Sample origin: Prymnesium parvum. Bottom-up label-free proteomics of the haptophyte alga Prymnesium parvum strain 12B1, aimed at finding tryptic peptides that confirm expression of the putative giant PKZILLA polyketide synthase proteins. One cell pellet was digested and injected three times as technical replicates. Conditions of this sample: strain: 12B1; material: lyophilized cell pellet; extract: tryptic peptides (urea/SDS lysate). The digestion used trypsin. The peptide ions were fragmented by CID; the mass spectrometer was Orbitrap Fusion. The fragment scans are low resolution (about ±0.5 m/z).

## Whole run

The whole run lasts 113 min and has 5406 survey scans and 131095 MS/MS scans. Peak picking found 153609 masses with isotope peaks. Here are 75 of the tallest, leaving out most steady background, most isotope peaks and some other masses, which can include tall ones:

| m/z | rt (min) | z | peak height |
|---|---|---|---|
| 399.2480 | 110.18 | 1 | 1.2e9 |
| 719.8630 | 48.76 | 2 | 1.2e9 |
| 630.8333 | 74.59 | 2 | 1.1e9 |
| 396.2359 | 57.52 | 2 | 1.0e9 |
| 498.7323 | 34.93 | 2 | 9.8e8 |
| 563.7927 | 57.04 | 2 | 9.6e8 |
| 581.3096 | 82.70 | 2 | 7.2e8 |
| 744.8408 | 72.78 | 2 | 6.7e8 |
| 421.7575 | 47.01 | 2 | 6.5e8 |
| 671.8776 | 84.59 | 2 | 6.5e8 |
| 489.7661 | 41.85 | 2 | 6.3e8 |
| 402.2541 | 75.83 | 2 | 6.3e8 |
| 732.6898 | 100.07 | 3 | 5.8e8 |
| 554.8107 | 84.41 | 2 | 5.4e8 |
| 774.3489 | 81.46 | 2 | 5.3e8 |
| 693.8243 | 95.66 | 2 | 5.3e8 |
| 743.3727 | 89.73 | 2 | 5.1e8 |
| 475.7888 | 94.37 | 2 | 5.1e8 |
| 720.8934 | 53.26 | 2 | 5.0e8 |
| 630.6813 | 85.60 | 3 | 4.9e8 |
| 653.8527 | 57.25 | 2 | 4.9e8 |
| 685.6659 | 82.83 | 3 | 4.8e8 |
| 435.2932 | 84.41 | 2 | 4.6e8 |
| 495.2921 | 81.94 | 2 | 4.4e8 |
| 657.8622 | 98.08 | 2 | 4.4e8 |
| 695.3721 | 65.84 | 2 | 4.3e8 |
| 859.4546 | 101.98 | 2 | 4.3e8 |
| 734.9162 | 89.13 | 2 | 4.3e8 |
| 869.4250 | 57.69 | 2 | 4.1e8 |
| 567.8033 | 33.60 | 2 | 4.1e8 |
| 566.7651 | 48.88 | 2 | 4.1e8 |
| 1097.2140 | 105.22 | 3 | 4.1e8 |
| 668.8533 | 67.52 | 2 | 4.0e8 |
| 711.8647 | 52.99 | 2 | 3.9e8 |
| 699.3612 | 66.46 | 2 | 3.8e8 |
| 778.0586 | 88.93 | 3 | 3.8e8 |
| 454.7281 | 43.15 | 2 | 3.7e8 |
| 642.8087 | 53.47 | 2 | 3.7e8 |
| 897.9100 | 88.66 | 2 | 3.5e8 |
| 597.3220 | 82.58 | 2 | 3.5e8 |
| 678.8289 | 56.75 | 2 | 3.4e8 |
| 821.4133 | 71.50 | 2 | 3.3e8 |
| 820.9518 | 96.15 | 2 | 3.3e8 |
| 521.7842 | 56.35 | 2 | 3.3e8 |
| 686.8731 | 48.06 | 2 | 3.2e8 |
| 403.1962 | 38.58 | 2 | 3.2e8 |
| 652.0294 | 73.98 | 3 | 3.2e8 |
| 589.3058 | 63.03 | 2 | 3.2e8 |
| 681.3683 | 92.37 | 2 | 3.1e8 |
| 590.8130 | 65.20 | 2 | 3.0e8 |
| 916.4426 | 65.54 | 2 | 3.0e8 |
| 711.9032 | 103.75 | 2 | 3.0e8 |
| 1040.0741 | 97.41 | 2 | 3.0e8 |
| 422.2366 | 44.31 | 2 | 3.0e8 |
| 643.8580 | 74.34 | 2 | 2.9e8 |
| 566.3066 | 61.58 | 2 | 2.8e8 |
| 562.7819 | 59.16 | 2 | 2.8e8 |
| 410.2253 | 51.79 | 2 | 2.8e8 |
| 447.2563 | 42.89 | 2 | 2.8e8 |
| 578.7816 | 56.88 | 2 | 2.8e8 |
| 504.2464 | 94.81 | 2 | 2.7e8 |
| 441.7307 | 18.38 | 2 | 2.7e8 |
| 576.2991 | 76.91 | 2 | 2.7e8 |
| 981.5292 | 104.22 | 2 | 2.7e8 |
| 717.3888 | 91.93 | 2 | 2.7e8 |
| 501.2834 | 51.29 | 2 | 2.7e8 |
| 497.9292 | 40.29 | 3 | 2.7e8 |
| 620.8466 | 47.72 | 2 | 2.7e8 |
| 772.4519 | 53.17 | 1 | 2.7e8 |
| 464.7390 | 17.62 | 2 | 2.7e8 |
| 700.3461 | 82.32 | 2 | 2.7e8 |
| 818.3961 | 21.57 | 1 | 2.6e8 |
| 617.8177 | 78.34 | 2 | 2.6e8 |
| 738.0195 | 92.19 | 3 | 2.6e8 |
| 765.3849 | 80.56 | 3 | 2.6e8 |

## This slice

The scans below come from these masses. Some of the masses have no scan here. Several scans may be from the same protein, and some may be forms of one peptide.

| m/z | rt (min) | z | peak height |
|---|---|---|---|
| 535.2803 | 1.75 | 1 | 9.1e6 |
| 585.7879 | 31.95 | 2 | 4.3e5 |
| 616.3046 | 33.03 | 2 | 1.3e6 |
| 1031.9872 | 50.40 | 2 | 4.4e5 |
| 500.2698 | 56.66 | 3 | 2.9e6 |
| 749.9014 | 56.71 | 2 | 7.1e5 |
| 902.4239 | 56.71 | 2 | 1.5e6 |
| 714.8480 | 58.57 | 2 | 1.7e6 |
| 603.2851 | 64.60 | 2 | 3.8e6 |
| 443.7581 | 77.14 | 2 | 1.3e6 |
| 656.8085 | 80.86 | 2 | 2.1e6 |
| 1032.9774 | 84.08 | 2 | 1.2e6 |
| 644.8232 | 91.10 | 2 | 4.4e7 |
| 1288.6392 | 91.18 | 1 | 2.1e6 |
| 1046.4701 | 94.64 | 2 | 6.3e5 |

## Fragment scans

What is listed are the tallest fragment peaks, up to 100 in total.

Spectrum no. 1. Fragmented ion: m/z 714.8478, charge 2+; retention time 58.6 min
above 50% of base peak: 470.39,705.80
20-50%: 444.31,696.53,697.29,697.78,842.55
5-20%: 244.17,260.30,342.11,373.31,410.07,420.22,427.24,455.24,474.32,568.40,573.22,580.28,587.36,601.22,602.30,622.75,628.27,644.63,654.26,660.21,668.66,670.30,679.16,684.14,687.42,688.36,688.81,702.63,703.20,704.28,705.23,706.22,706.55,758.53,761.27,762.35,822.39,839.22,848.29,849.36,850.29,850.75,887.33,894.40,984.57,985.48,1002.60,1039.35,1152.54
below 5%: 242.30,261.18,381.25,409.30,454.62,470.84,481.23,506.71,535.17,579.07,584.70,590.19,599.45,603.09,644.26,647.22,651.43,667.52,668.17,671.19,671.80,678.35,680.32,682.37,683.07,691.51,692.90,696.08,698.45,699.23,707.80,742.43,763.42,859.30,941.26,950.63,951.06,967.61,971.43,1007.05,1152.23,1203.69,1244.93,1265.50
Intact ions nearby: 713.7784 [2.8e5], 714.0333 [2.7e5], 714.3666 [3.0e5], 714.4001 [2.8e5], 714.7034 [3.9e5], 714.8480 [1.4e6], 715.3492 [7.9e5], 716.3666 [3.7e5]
Potential peptides: {"QPGGSDENAEALLK": "confident"}
Ion assignments: 242.30 y2-H2O; 260.30 y2; 373.31 y3; 409.30 b5-H2O; 427.24 b5; 444.31 y4 or y8 2+; 602.30 y12 2+; 654.26 b7-NH3; 705.80 precursor-H2O 2+; 758.53 y7; 984.57 y9-H2O; 1002.60 y9; 1152.54 b12-NH3; 1203.69 y12

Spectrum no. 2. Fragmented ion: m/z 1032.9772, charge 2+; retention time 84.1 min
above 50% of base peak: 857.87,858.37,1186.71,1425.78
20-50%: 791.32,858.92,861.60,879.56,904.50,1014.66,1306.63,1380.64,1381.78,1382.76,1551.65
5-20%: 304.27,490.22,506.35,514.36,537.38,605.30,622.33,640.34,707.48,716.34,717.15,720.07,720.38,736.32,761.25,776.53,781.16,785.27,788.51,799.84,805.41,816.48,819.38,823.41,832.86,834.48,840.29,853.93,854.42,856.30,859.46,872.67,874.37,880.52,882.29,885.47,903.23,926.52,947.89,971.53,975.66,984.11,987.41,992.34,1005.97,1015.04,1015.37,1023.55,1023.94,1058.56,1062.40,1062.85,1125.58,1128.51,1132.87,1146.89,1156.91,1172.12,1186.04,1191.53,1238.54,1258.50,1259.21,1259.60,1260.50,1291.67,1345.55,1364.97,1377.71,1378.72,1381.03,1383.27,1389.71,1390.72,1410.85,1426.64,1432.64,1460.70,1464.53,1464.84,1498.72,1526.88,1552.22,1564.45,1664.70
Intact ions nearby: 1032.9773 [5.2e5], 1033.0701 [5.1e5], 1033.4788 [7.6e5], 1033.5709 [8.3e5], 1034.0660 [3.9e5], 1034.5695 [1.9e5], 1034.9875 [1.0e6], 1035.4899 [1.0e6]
Potential peptides: {"IEGTLSSADESALADVSDER": "confident"}
Ion assignments: 304.27 y2; 506.35 y4; 514.36 b5; 605.30 y5; 720.38 y6; 776.53 y15 2+; 791.32 y7; 832.86 y16 2+; 874.37 b9; 904.50 y8; 975.66 y9; 1023.94 precursor-H2O 2+; 1191.53 y11; 1306.63 y12; 1345.55 b14; 1377.71 y13; 1432.64 a15; 1460.70 b15; 1464.84 y14; 1551.65 y15; 1664.70 y16

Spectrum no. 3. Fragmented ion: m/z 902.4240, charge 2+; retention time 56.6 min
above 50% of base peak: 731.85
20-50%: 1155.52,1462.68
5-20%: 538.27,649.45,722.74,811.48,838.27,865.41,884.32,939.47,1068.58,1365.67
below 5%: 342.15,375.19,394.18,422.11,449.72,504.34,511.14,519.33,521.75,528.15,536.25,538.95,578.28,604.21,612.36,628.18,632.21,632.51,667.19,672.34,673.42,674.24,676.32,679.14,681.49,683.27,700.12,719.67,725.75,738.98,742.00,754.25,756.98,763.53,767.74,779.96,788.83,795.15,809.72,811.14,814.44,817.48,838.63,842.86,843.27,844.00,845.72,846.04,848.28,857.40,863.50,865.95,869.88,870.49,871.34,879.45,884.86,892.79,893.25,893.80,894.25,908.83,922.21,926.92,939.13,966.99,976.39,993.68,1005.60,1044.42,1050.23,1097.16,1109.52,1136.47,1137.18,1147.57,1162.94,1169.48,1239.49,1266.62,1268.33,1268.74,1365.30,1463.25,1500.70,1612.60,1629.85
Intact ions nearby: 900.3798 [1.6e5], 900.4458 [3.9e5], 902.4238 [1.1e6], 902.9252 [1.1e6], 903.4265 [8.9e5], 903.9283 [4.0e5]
Potential peptides: {"IGGNPPLSEQGSEYAER": "confident"}
Ion assignments: 342.15 b4; 422.11 b5-NH3; 538.27 y4; 578.28 y10 2+; 632.51 b7-NH3; 649.45 b7; 667.19 y5; 731.85 y13 2+; 788.83 y14 2+; 811.48 y7; 817.48 y15 2+; 865.41 b9; 939.47 y8; 993.68 b10; 1068.58 y9; 1155.52 y10; 1365.67 y12; 1462.68 y13

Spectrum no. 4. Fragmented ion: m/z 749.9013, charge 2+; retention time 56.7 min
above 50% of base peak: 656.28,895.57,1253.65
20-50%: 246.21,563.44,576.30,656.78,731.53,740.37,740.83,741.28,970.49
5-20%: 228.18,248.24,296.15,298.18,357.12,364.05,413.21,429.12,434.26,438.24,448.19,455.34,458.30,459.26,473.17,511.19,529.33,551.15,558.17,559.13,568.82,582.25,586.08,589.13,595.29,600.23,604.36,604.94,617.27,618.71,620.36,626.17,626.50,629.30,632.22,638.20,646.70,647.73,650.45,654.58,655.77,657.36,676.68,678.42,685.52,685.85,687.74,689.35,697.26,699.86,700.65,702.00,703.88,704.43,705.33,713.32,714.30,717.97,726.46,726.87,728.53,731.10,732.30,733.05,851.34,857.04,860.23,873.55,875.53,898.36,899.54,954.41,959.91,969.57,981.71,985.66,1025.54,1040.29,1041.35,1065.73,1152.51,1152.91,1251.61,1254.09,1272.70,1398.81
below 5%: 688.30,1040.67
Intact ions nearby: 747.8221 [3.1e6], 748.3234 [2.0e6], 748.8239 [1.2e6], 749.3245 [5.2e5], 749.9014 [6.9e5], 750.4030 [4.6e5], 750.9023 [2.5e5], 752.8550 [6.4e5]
Potential peptides: {"SC(+57.02)VSGIPIRPADVK": "confident"}
Ion assignments: 228.18 y2-H2O; 246.21 y2; 248.24 b2; 434.26 b4; 473.17 b5-H2O; 529.33 y5; 576.30 a6; 604.36 b6; 626.50 y12 2+; 685.52 y6; 740.83 precursor-H2O 2+; 895.57 y8; 970.49 b9; 1065.73 y10; 1152.91 y11; 1251.61 y12; 1253.65 b12

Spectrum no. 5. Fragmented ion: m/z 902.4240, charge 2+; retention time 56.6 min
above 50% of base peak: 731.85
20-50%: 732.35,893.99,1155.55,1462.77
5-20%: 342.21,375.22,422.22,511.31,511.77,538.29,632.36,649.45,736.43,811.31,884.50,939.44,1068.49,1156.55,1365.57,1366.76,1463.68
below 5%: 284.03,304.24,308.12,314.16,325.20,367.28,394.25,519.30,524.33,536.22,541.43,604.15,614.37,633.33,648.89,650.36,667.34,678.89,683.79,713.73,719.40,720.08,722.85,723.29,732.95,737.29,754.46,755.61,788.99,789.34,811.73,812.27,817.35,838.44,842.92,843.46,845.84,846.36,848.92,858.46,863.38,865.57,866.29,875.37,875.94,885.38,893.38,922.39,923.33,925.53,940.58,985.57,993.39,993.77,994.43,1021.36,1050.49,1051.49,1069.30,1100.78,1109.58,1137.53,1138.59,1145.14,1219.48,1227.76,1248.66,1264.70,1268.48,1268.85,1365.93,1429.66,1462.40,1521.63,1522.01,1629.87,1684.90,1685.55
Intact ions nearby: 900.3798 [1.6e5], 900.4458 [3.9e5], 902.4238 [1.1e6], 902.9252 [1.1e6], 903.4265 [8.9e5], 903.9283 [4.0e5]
The same precursor as scan 3 and at about the same time. Recurring here: scan 3's y7, y8, y9, y10, y12, y13, y13 2+ and y14 2+.
Potential peptides: {"IGGNPPLSEQGSEYAER": "confident"}
Ion assignments: 304.24 y2; 314.16 a4; 325.20 b4-NH3; 342.21 b4; 375.22 y3; 422.22 b5-NH3; 519.30 b6-NH3; 538.29 y4; 632.36 b7-NH3; 633.33 b7-NH3 iso1; 649.45 b7; 667.34 y5; 719.40 b8-NH3; 731.85 y13 2+; 736.43 b8; 754.46 y6; 755.61 y6 iso1; 788.99 y14 2+; 811.31 y7; 865.57 b9; 922.39 y8-NH3; 939.44 y8; 940.58 y8 iso1; 993.39 b10; 1051.49 y9-NH3; 1068.49 y9; 1069.30 y9 iso1; 1155.55 y10; 1156.55 y10 iso1; 1248.66 b13-H2O; 1365.57 y12; 1429.66 b14; 1462.77 y13; 1463.68 y13 iso1

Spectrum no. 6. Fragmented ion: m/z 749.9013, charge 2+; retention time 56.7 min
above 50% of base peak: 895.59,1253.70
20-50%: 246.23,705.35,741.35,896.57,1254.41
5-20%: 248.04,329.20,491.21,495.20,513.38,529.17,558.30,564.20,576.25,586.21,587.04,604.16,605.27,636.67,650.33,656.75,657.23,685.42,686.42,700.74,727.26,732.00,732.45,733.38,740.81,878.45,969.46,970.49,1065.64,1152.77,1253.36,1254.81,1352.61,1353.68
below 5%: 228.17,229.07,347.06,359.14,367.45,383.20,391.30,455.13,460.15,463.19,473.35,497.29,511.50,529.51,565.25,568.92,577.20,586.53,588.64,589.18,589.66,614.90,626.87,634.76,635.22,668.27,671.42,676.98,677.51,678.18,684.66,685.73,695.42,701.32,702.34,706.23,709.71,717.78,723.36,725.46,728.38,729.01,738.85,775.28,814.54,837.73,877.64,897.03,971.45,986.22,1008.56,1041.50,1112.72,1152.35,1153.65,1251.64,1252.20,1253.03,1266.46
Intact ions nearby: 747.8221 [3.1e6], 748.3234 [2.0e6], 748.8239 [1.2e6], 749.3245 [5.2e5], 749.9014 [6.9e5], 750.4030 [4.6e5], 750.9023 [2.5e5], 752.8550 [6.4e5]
Same precursor as scan 4 and at about the same time. Recurring here: scan 4's b6, b9, b12, y2, y6, y8, y10 and y11.
Potential peptides: {"SC(+57.02)VSGIPIRPADVK": "confident"}
Ion assignments: 228.17 y2-H2O; 246.23 y2; 248.04 b2; 329.20 b3-H2O; 463.19 a5; 491.21 b5; 576.25 a6; 586.21 b6-H2O; 604.16 b6; 605.27 b6 iso1; 685.42 y6; 701.32 b7; 741.35 precursor-H2O 2+; 814.54 b8; 877.64 y8-H2O; 895.59 y8; 896.57 y8 iso1; 970.49 b9; 971.45 b9 iso1; 1008.56 y9; 1065.64 y10; 1152.77 y11; 1153.65 y11 iso1; 1253.70 b12

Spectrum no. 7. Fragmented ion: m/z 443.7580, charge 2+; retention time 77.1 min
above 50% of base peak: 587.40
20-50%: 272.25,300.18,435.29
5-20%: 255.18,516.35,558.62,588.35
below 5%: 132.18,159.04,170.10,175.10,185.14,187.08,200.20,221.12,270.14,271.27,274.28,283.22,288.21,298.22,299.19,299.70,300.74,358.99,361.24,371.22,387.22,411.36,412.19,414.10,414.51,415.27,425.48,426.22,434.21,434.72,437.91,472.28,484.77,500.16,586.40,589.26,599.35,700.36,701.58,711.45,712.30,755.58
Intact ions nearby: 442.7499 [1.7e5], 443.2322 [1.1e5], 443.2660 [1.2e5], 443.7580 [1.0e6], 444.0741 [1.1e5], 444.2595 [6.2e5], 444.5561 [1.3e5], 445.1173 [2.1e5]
Potential peptides: {"WIAEVLR": "confident"}
Ion assignments: 270.14 y2-H2O; 272.25 a2; 288.21 y2; 300.18 b2; 371.22 b3; 387.22 y3; 434.72 precursor-H2O 2+; 516.35 y4; 587.40 y5; 588.35 y5 iso1; 599.35 b5; 700.36 y6

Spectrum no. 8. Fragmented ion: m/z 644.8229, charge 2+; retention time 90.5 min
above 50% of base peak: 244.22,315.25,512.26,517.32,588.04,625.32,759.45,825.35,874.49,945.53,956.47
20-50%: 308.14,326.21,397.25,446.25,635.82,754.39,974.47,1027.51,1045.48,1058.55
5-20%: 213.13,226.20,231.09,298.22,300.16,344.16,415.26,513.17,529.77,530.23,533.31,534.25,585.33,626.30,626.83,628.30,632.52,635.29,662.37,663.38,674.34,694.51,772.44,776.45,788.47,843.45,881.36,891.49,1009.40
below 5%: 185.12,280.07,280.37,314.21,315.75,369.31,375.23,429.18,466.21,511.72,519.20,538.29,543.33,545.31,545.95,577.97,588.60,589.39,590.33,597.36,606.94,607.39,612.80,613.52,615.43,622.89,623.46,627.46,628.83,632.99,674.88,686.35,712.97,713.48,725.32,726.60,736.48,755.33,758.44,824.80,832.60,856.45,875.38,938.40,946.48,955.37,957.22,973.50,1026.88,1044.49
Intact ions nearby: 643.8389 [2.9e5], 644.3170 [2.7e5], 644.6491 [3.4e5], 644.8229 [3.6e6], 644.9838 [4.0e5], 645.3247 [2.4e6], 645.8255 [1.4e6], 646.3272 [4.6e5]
Potential peptides: {"ETIADLEAMAPK": "confident"}
Ion assignments: 213.13 b2-H2O; 226.20 y2-H2O; 231.09 b2; 244.22 y2; 298.22 y3-NH3; 315.25 y3; 326.21 b3-H2O; 344.16 b3; 397.25 b4-H2O; 415.26 b4; 446.25 y4; 512.26 b5-H2O; 513.17 b5-H2O iso1; 517.32 y5; 529.77 y10 2+; 530.23 b5; 625.32 b6-H2O; 626.30 b6-H2O iso1; 628.30 y6-H2O; 635.82 precursor-H2O 2+; 754.39 b7-H2O; 755.33 b7-H2O iso1; 759.45 y7; 772.44 b7; 843.45 b8; 856.45 y8-H2O; 874.49 y8; 875.38 y8 iso1; 945.53 y9; 956.47 b9-H2O; 974.47 b9; 1027.51 b10-H2O; 1045.48 b10; 1058.55 y10

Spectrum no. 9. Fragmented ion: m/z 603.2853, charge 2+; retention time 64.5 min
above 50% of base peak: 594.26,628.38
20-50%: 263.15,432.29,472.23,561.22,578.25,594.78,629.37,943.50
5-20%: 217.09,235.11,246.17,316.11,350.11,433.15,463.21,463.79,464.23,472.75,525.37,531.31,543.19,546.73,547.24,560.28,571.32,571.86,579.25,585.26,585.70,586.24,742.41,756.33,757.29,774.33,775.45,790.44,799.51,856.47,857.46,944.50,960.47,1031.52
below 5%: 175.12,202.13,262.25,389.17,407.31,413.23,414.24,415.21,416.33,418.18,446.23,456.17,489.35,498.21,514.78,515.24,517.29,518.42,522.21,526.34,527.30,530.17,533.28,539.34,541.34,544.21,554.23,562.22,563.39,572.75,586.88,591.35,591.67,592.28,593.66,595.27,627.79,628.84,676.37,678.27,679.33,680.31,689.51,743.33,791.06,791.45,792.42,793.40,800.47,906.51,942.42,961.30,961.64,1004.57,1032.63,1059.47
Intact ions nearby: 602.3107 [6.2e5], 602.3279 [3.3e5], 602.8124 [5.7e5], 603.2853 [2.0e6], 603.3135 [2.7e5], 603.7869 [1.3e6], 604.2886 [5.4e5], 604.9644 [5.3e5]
Potential peptides: {"FDSGGNPVWAR": "confident"}
Ion assignments: 175.12 y1; 235.11 a2; 246.17 y2; 263.15 b2; 350.11 b3; 389.17 b4-H2O; 407.31 b4; 414.24 y3-H2O; 432.29 y3; 433.15 y3 iso1; 446.23 b5-H2O; 464.23 b5; 472.23 y9 2+; 531.31 y4; 560.28 b6-H2O; 561.22 b6-NH3; 562.22 b6-NH3 iso1; 578.25 b6; 579.25 b6 iso1; 594.26 precursor-H2O 2+; 628.38 y5; 742.41 y6; 743.33 y6 iso1; 756.33 b8-H2O; 774.33 b8; 775.45 b8 iso1; 799.51 y7; 800.47 y7 iso1; 856.47 y8; 857.46 y8 iso1; 942.42 b9-H2O; 943.50 y9; 944.50 y9 iso1; 960.47 b9; 961.30 b9 iso1; 1031.52 b10; 1032.63 b10 iso1

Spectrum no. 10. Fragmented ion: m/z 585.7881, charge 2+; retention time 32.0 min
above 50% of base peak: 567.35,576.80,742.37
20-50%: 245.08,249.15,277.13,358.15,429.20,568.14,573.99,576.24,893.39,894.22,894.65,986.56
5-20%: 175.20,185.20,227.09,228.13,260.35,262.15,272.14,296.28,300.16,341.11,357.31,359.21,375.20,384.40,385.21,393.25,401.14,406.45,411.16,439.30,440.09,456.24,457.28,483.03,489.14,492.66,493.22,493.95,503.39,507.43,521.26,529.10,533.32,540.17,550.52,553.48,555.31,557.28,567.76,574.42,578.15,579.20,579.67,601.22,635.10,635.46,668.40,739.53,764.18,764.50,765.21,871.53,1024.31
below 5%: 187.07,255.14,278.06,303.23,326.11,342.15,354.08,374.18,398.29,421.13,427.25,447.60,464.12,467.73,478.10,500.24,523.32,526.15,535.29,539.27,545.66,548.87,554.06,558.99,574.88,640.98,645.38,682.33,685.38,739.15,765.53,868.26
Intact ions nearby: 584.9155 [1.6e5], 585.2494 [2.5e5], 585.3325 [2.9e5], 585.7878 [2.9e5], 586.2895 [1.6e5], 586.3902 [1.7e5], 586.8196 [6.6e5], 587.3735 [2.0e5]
Potential peptides: {"LADEPAAAEGAR": "confident"}
Ion assignments: 175.20 y1; 185.20 b2; 228.13 y2-H2O; 272.14 a3; 300.16 b3; 303.23 y3; 401.14 a4; 411.16 b4-H2O; 429.20 b4; 503.39 y5; 526.15 b5; 557.28 y6-NH3; 573.99 y6; 576.80 precursor-H2O 2+; 579.20 b6-H2O; 645.38 y7; 668.40 b7; 742.37 y8; 868.26 b9; 871.53 y9; 986.56 y10

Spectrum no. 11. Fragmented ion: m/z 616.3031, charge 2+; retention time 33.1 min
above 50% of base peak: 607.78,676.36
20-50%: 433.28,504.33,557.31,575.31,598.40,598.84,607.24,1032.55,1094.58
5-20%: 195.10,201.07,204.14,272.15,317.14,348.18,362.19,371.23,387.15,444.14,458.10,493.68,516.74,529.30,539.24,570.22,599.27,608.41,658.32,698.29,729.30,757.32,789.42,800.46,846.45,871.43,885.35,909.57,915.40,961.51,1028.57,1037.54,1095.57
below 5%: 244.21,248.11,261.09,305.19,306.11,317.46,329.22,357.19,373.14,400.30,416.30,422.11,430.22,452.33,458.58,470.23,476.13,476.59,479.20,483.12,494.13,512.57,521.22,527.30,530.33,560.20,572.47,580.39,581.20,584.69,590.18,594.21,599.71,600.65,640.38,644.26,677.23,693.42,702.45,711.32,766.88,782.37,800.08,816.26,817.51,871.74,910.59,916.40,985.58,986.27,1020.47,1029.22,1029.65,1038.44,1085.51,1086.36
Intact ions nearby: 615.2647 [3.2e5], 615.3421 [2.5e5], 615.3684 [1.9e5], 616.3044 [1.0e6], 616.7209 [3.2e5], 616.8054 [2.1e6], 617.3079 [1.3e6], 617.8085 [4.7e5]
Potential peptides: {"HGQSEYNVLGK": "confident"}
Ion assignments: 195.10 b2; 204.14 y2; 305.19 b3-H2O; 317.14 y3; 416.30 y4; 521.22 b5-H2O; 539.24 b5; 607.78 precursor-H2O 2+; 676.36 y6-NH3; 677.23 y6-NH3 iso1; 693.42 y6; 816.26 b7; 909.57 y8; 910.59 y8 iso1; 915.40 b8; 916.40 b8 iso1; 1020.47 y9-NH3; 1028.57 b9; 1037.54 y9; 1038.44 y9 iso1; 1085.51 b10; 1094.58 y10; 1095.57 y10 iso1

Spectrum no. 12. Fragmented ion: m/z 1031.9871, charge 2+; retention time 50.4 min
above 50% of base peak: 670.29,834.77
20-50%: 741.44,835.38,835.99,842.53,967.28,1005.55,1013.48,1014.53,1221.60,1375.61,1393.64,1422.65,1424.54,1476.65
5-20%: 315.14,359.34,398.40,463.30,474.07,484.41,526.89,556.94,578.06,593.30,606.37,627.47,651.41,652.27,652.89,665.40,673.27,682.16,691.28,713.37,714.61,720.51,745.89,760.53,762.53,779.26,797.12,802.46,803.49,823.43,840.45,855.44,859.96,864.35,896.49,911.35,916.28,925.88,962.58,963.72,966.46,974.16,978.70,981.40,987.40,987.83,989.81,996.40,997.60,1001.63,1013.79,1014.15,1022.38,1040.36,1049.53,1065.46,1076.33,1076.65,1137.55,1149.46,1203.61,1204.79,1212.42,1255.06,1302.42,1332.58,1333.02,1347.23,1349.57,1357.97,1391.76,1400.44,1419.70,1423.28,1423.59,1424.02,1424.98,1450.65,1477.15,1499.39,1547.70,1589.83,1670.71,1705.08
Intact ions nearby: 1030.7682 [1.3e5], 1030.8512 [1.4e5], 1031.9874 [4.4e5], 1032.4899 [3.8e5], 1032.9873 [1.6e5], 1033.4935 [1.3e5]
Potential peptides: {"AQSASAAGSGAQAYTAPVDSPR": "confident"}
Ion assignments: 359.34 y3; 474.07 y4; 627.47 b8-NH3; 670.29 y6; 713.37 b9-H2O; 741.44 y7; 760.53 a10; 842.53 y8; 987.40 b12; 1005.55 y9; 1040.36 b13-H2O; 1076.65 y10; 1203.61 b14-H2O; 1204.79 y11; 1221.60 b14; 1332.58 y13; 1375.61 b16-H2O; 1393.64 b16; 1419.70 y14; 1476.65 y15; 1547.70 y16; 1589.83 b18

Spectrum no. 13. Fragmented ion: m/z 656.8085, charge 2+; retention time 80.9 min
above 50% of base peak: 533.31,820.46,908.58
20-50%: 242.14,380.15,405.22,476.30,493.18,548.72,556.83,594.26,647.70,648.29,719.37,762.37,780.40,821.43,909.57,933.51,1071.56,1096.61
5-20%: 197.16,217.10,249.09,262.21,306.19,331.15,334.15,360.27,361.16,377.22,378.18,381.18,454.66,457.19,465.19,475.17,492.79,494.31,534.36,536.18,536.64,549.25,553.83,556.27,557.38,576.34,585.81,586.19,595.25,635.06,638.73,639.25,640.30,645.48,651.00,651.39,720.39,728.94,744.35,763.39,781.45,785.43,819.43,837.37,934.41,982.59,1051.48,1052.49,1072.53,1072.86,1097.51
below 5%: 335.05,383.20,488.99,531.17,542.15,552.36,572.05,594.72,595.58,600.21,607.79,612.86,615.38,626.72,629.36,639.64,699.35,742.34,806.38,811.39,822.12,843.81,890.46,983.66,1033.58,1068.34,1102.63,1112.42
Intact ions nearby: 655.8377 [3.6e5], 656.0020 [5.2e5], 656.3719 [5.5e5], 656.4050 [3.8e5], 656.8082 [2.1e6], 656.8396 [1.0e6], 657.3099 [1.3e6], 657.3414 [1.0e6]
Potential peptides: {"SEYITWGDVSR": "confident"}
Ion assignments: 217.10 b2; 262.21 y2; 361.16 y3; 380.15 b3; 381.18 b3 iso1; 465.19 a4; 475.17 b4-H2O; 476.30 y4; 493.18 b4; 494.31 b4 iso1; 533.31 y5; 534.36 y5 iso1; 548.72 y9 2+; 576.34 b5-H2O; 594.26 b5; 647.70 precursor-H2O 2+; 719.37 y6; 720.39 y6 iso1; 762.37 b6-H2O; 763.39 b6-H2O iso1; 780.40 b6; 781.45 b6 iso1; 819.43 b7-H2O; 820.46 y7; 821.43 y7 iso1; 837.37 b7; 933.51 y8; 1033.58 b9-H2O; 1051.48 b9; 1052.49 b9 iso1; 1096.61 y9; 1097.51 y9 iso1

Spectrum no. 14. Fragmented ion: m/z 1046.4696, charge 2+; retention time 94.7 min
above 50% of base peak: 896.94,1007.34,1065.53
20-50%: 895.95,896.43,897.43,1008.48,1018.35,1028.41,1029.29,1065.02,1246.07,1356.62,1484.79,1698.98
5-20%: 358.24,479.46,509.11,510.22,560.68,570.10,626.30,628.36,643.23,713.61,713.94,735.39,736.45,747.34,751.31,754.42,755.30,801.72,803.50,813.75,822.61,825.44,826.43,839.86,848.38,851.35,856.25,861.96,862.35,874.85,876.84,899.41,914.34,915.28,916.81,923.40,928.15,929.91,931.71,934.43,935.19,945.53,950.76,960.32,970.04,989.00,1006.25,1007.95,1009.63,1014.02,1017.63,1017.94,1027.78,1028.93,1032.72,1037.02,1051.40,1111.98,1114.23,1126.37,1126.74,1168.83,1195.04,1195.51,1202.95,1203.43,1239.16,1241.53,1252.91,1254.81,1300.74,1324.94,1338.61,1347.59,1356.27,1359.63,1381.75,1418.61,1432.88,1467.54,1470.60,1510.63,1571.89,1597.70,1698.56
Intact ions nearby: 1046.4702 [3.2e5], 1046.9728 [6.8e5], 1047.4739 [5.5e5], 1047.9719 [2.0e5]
Potential peptides: {"MYVTLQDDGSEDDLSYIK": "fairly confident"}
Ion assignments: 510.22 y4; 736.45 b6; 851.35 b7; 1126.74 y10; 1241.53 y11; 1356.62 y12; 1484.79 y13; 1597.70 y14; 1698.98 y15

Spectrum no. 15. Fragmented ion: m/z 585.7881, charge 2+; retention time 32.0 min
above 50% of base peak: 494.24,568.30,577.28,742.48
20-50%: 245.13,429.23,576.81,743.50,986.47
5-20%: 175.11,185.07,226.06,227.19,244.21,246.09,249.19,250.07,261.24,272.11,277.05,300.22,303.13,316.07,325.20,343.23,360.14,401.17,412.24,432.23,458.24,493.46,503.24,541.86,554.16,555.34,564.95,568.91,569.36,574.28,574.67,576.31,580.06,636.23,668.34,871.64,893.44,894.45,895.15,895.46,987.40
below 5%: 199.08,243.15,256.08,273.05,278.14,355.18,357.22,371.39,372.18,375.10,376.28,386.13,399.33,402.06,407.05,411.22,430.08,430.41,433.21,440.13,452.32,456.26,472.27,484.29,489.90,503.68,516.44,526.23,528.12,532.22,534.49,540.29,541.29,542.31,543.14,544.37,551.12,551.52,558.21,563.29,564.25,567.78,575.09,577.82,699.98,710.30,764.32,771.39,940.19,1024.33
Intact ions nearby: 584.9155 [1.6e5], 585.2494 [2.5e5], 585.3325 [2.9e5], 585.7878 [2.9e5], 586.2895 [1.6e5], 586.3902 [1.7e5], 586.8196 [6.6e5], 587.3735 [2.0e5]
Same precursor as scan 10 and at about the same time. Recurring here: that scan's b5, b7, y1, y3, y5, y6, y8 and y10.
Potential peptides: {"LADEPAAAEGAR": "confident"}
Ion assignments: 175.11 y1; 185.07 b2; 272.11 a3; 300.22 b3; 303.13 y3; 401.17 a4; 411.22 b4-H2O; 429.23 b4; 430.08 b4 iso1; 432.23 y4; 433.21 y4 iso1; 503.24 y5; 526.23 b5; 574.28 y6; 577.28 precursor-H2O 2+; 668.34 b7; 742.48 y8; 743.50 y8 iso1; 986.47 y10; 987.40 y10 iso1

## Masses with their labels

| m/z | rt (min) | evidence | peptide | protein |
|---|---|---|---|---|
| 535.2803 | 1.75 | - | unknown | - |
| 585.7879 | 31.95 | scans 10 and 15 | LADEPAAAEGAR | WW domain-containing protein (A0AB34JDW2) |
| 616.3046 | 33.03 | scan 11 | HGQSEYNVLGK | 6-phosphofructo-2-kinase domain-containing protein (A0AB34JXP8) |
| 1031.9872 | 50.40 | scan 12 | AQSASAAGSGAQAYTAPVDSPR | WW domain-containing protein (A0AB34JDW2) |
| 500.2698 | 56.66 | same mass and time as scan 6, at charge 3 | SC(+57.02)VSGIPIRPADVK | Uncharacterized protein (A0AB34JRM8) |
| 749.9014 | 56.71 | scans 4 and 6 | SC(+57.02)VSGIPIRPADVK | Uncharacterized protein (A0AB34JRM8) |
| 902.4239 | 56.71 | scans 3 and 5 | IGGNPPLSEQGSEYAER | 6-phosphofructo-2-kinase domain-containing protein (A0AB34JXP8) |
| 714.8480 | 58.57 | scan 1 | QPGGSDENAEALLK | 6-phosphofructo-2-kinase domain-containing protein (A0AB34JXP8) |
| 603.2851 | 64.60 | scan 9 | FDSGGNPVWAR | Uncharacterized protein (A0AB34JRM8) |
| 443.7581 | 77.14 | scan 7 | WIAEVLR | 6-phosphofructo-2-kinase domain-containing protein (A0AB34JXP8) |
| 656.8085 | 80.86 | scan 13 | SEYITWGDVSR | Uncharacterized protein (A0AB34JRM8) |
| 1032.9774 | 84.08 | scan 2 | IEGTLSSADESALADVSDER | WW domain-containing protein (A0AB34JDW2) |
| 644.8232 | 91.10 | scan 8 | ETIADLEAMAPK | Chloroplast light harvesting protein (A0AB34J8U7) |
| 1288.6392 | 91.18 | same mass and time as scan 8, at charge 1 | ETIADLEAMAPK | Chloroplast light harvesting protein (A0AB34J8U7) |
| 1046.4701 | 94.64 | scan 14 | MYVTLQDDGSEDDLSYIK | 6-phosphofructo-2-kinase domain-containing protein (A0AB34JXP8) |

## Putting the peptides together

- Scans 1, 3, 5, 7, 11 and 14: 5 peptides of 6-phosphofructo-2-kinase domain-containing protein (AB1Y20_020485, A0AB34JXP8). These scans cover residues 137-150, 220-226, 282-299 and 339-366 of its 651 residues.
- Scans 2, 10, 12 and 15: 3 peptides of WW domain-containing protein (AB1Y20_023144, A0AB34JDW2). These scans cover residues 32-53, 253-272 and 953-964 of its 1145 residues.
- Scans 4, 6, 9 and 13: 3 peptides of Uncharacterized protein (AB1Y20_018509, A0AB34JRM8). These scans cover residues 318-328, 475-485 and 527-540 of its 772 residues.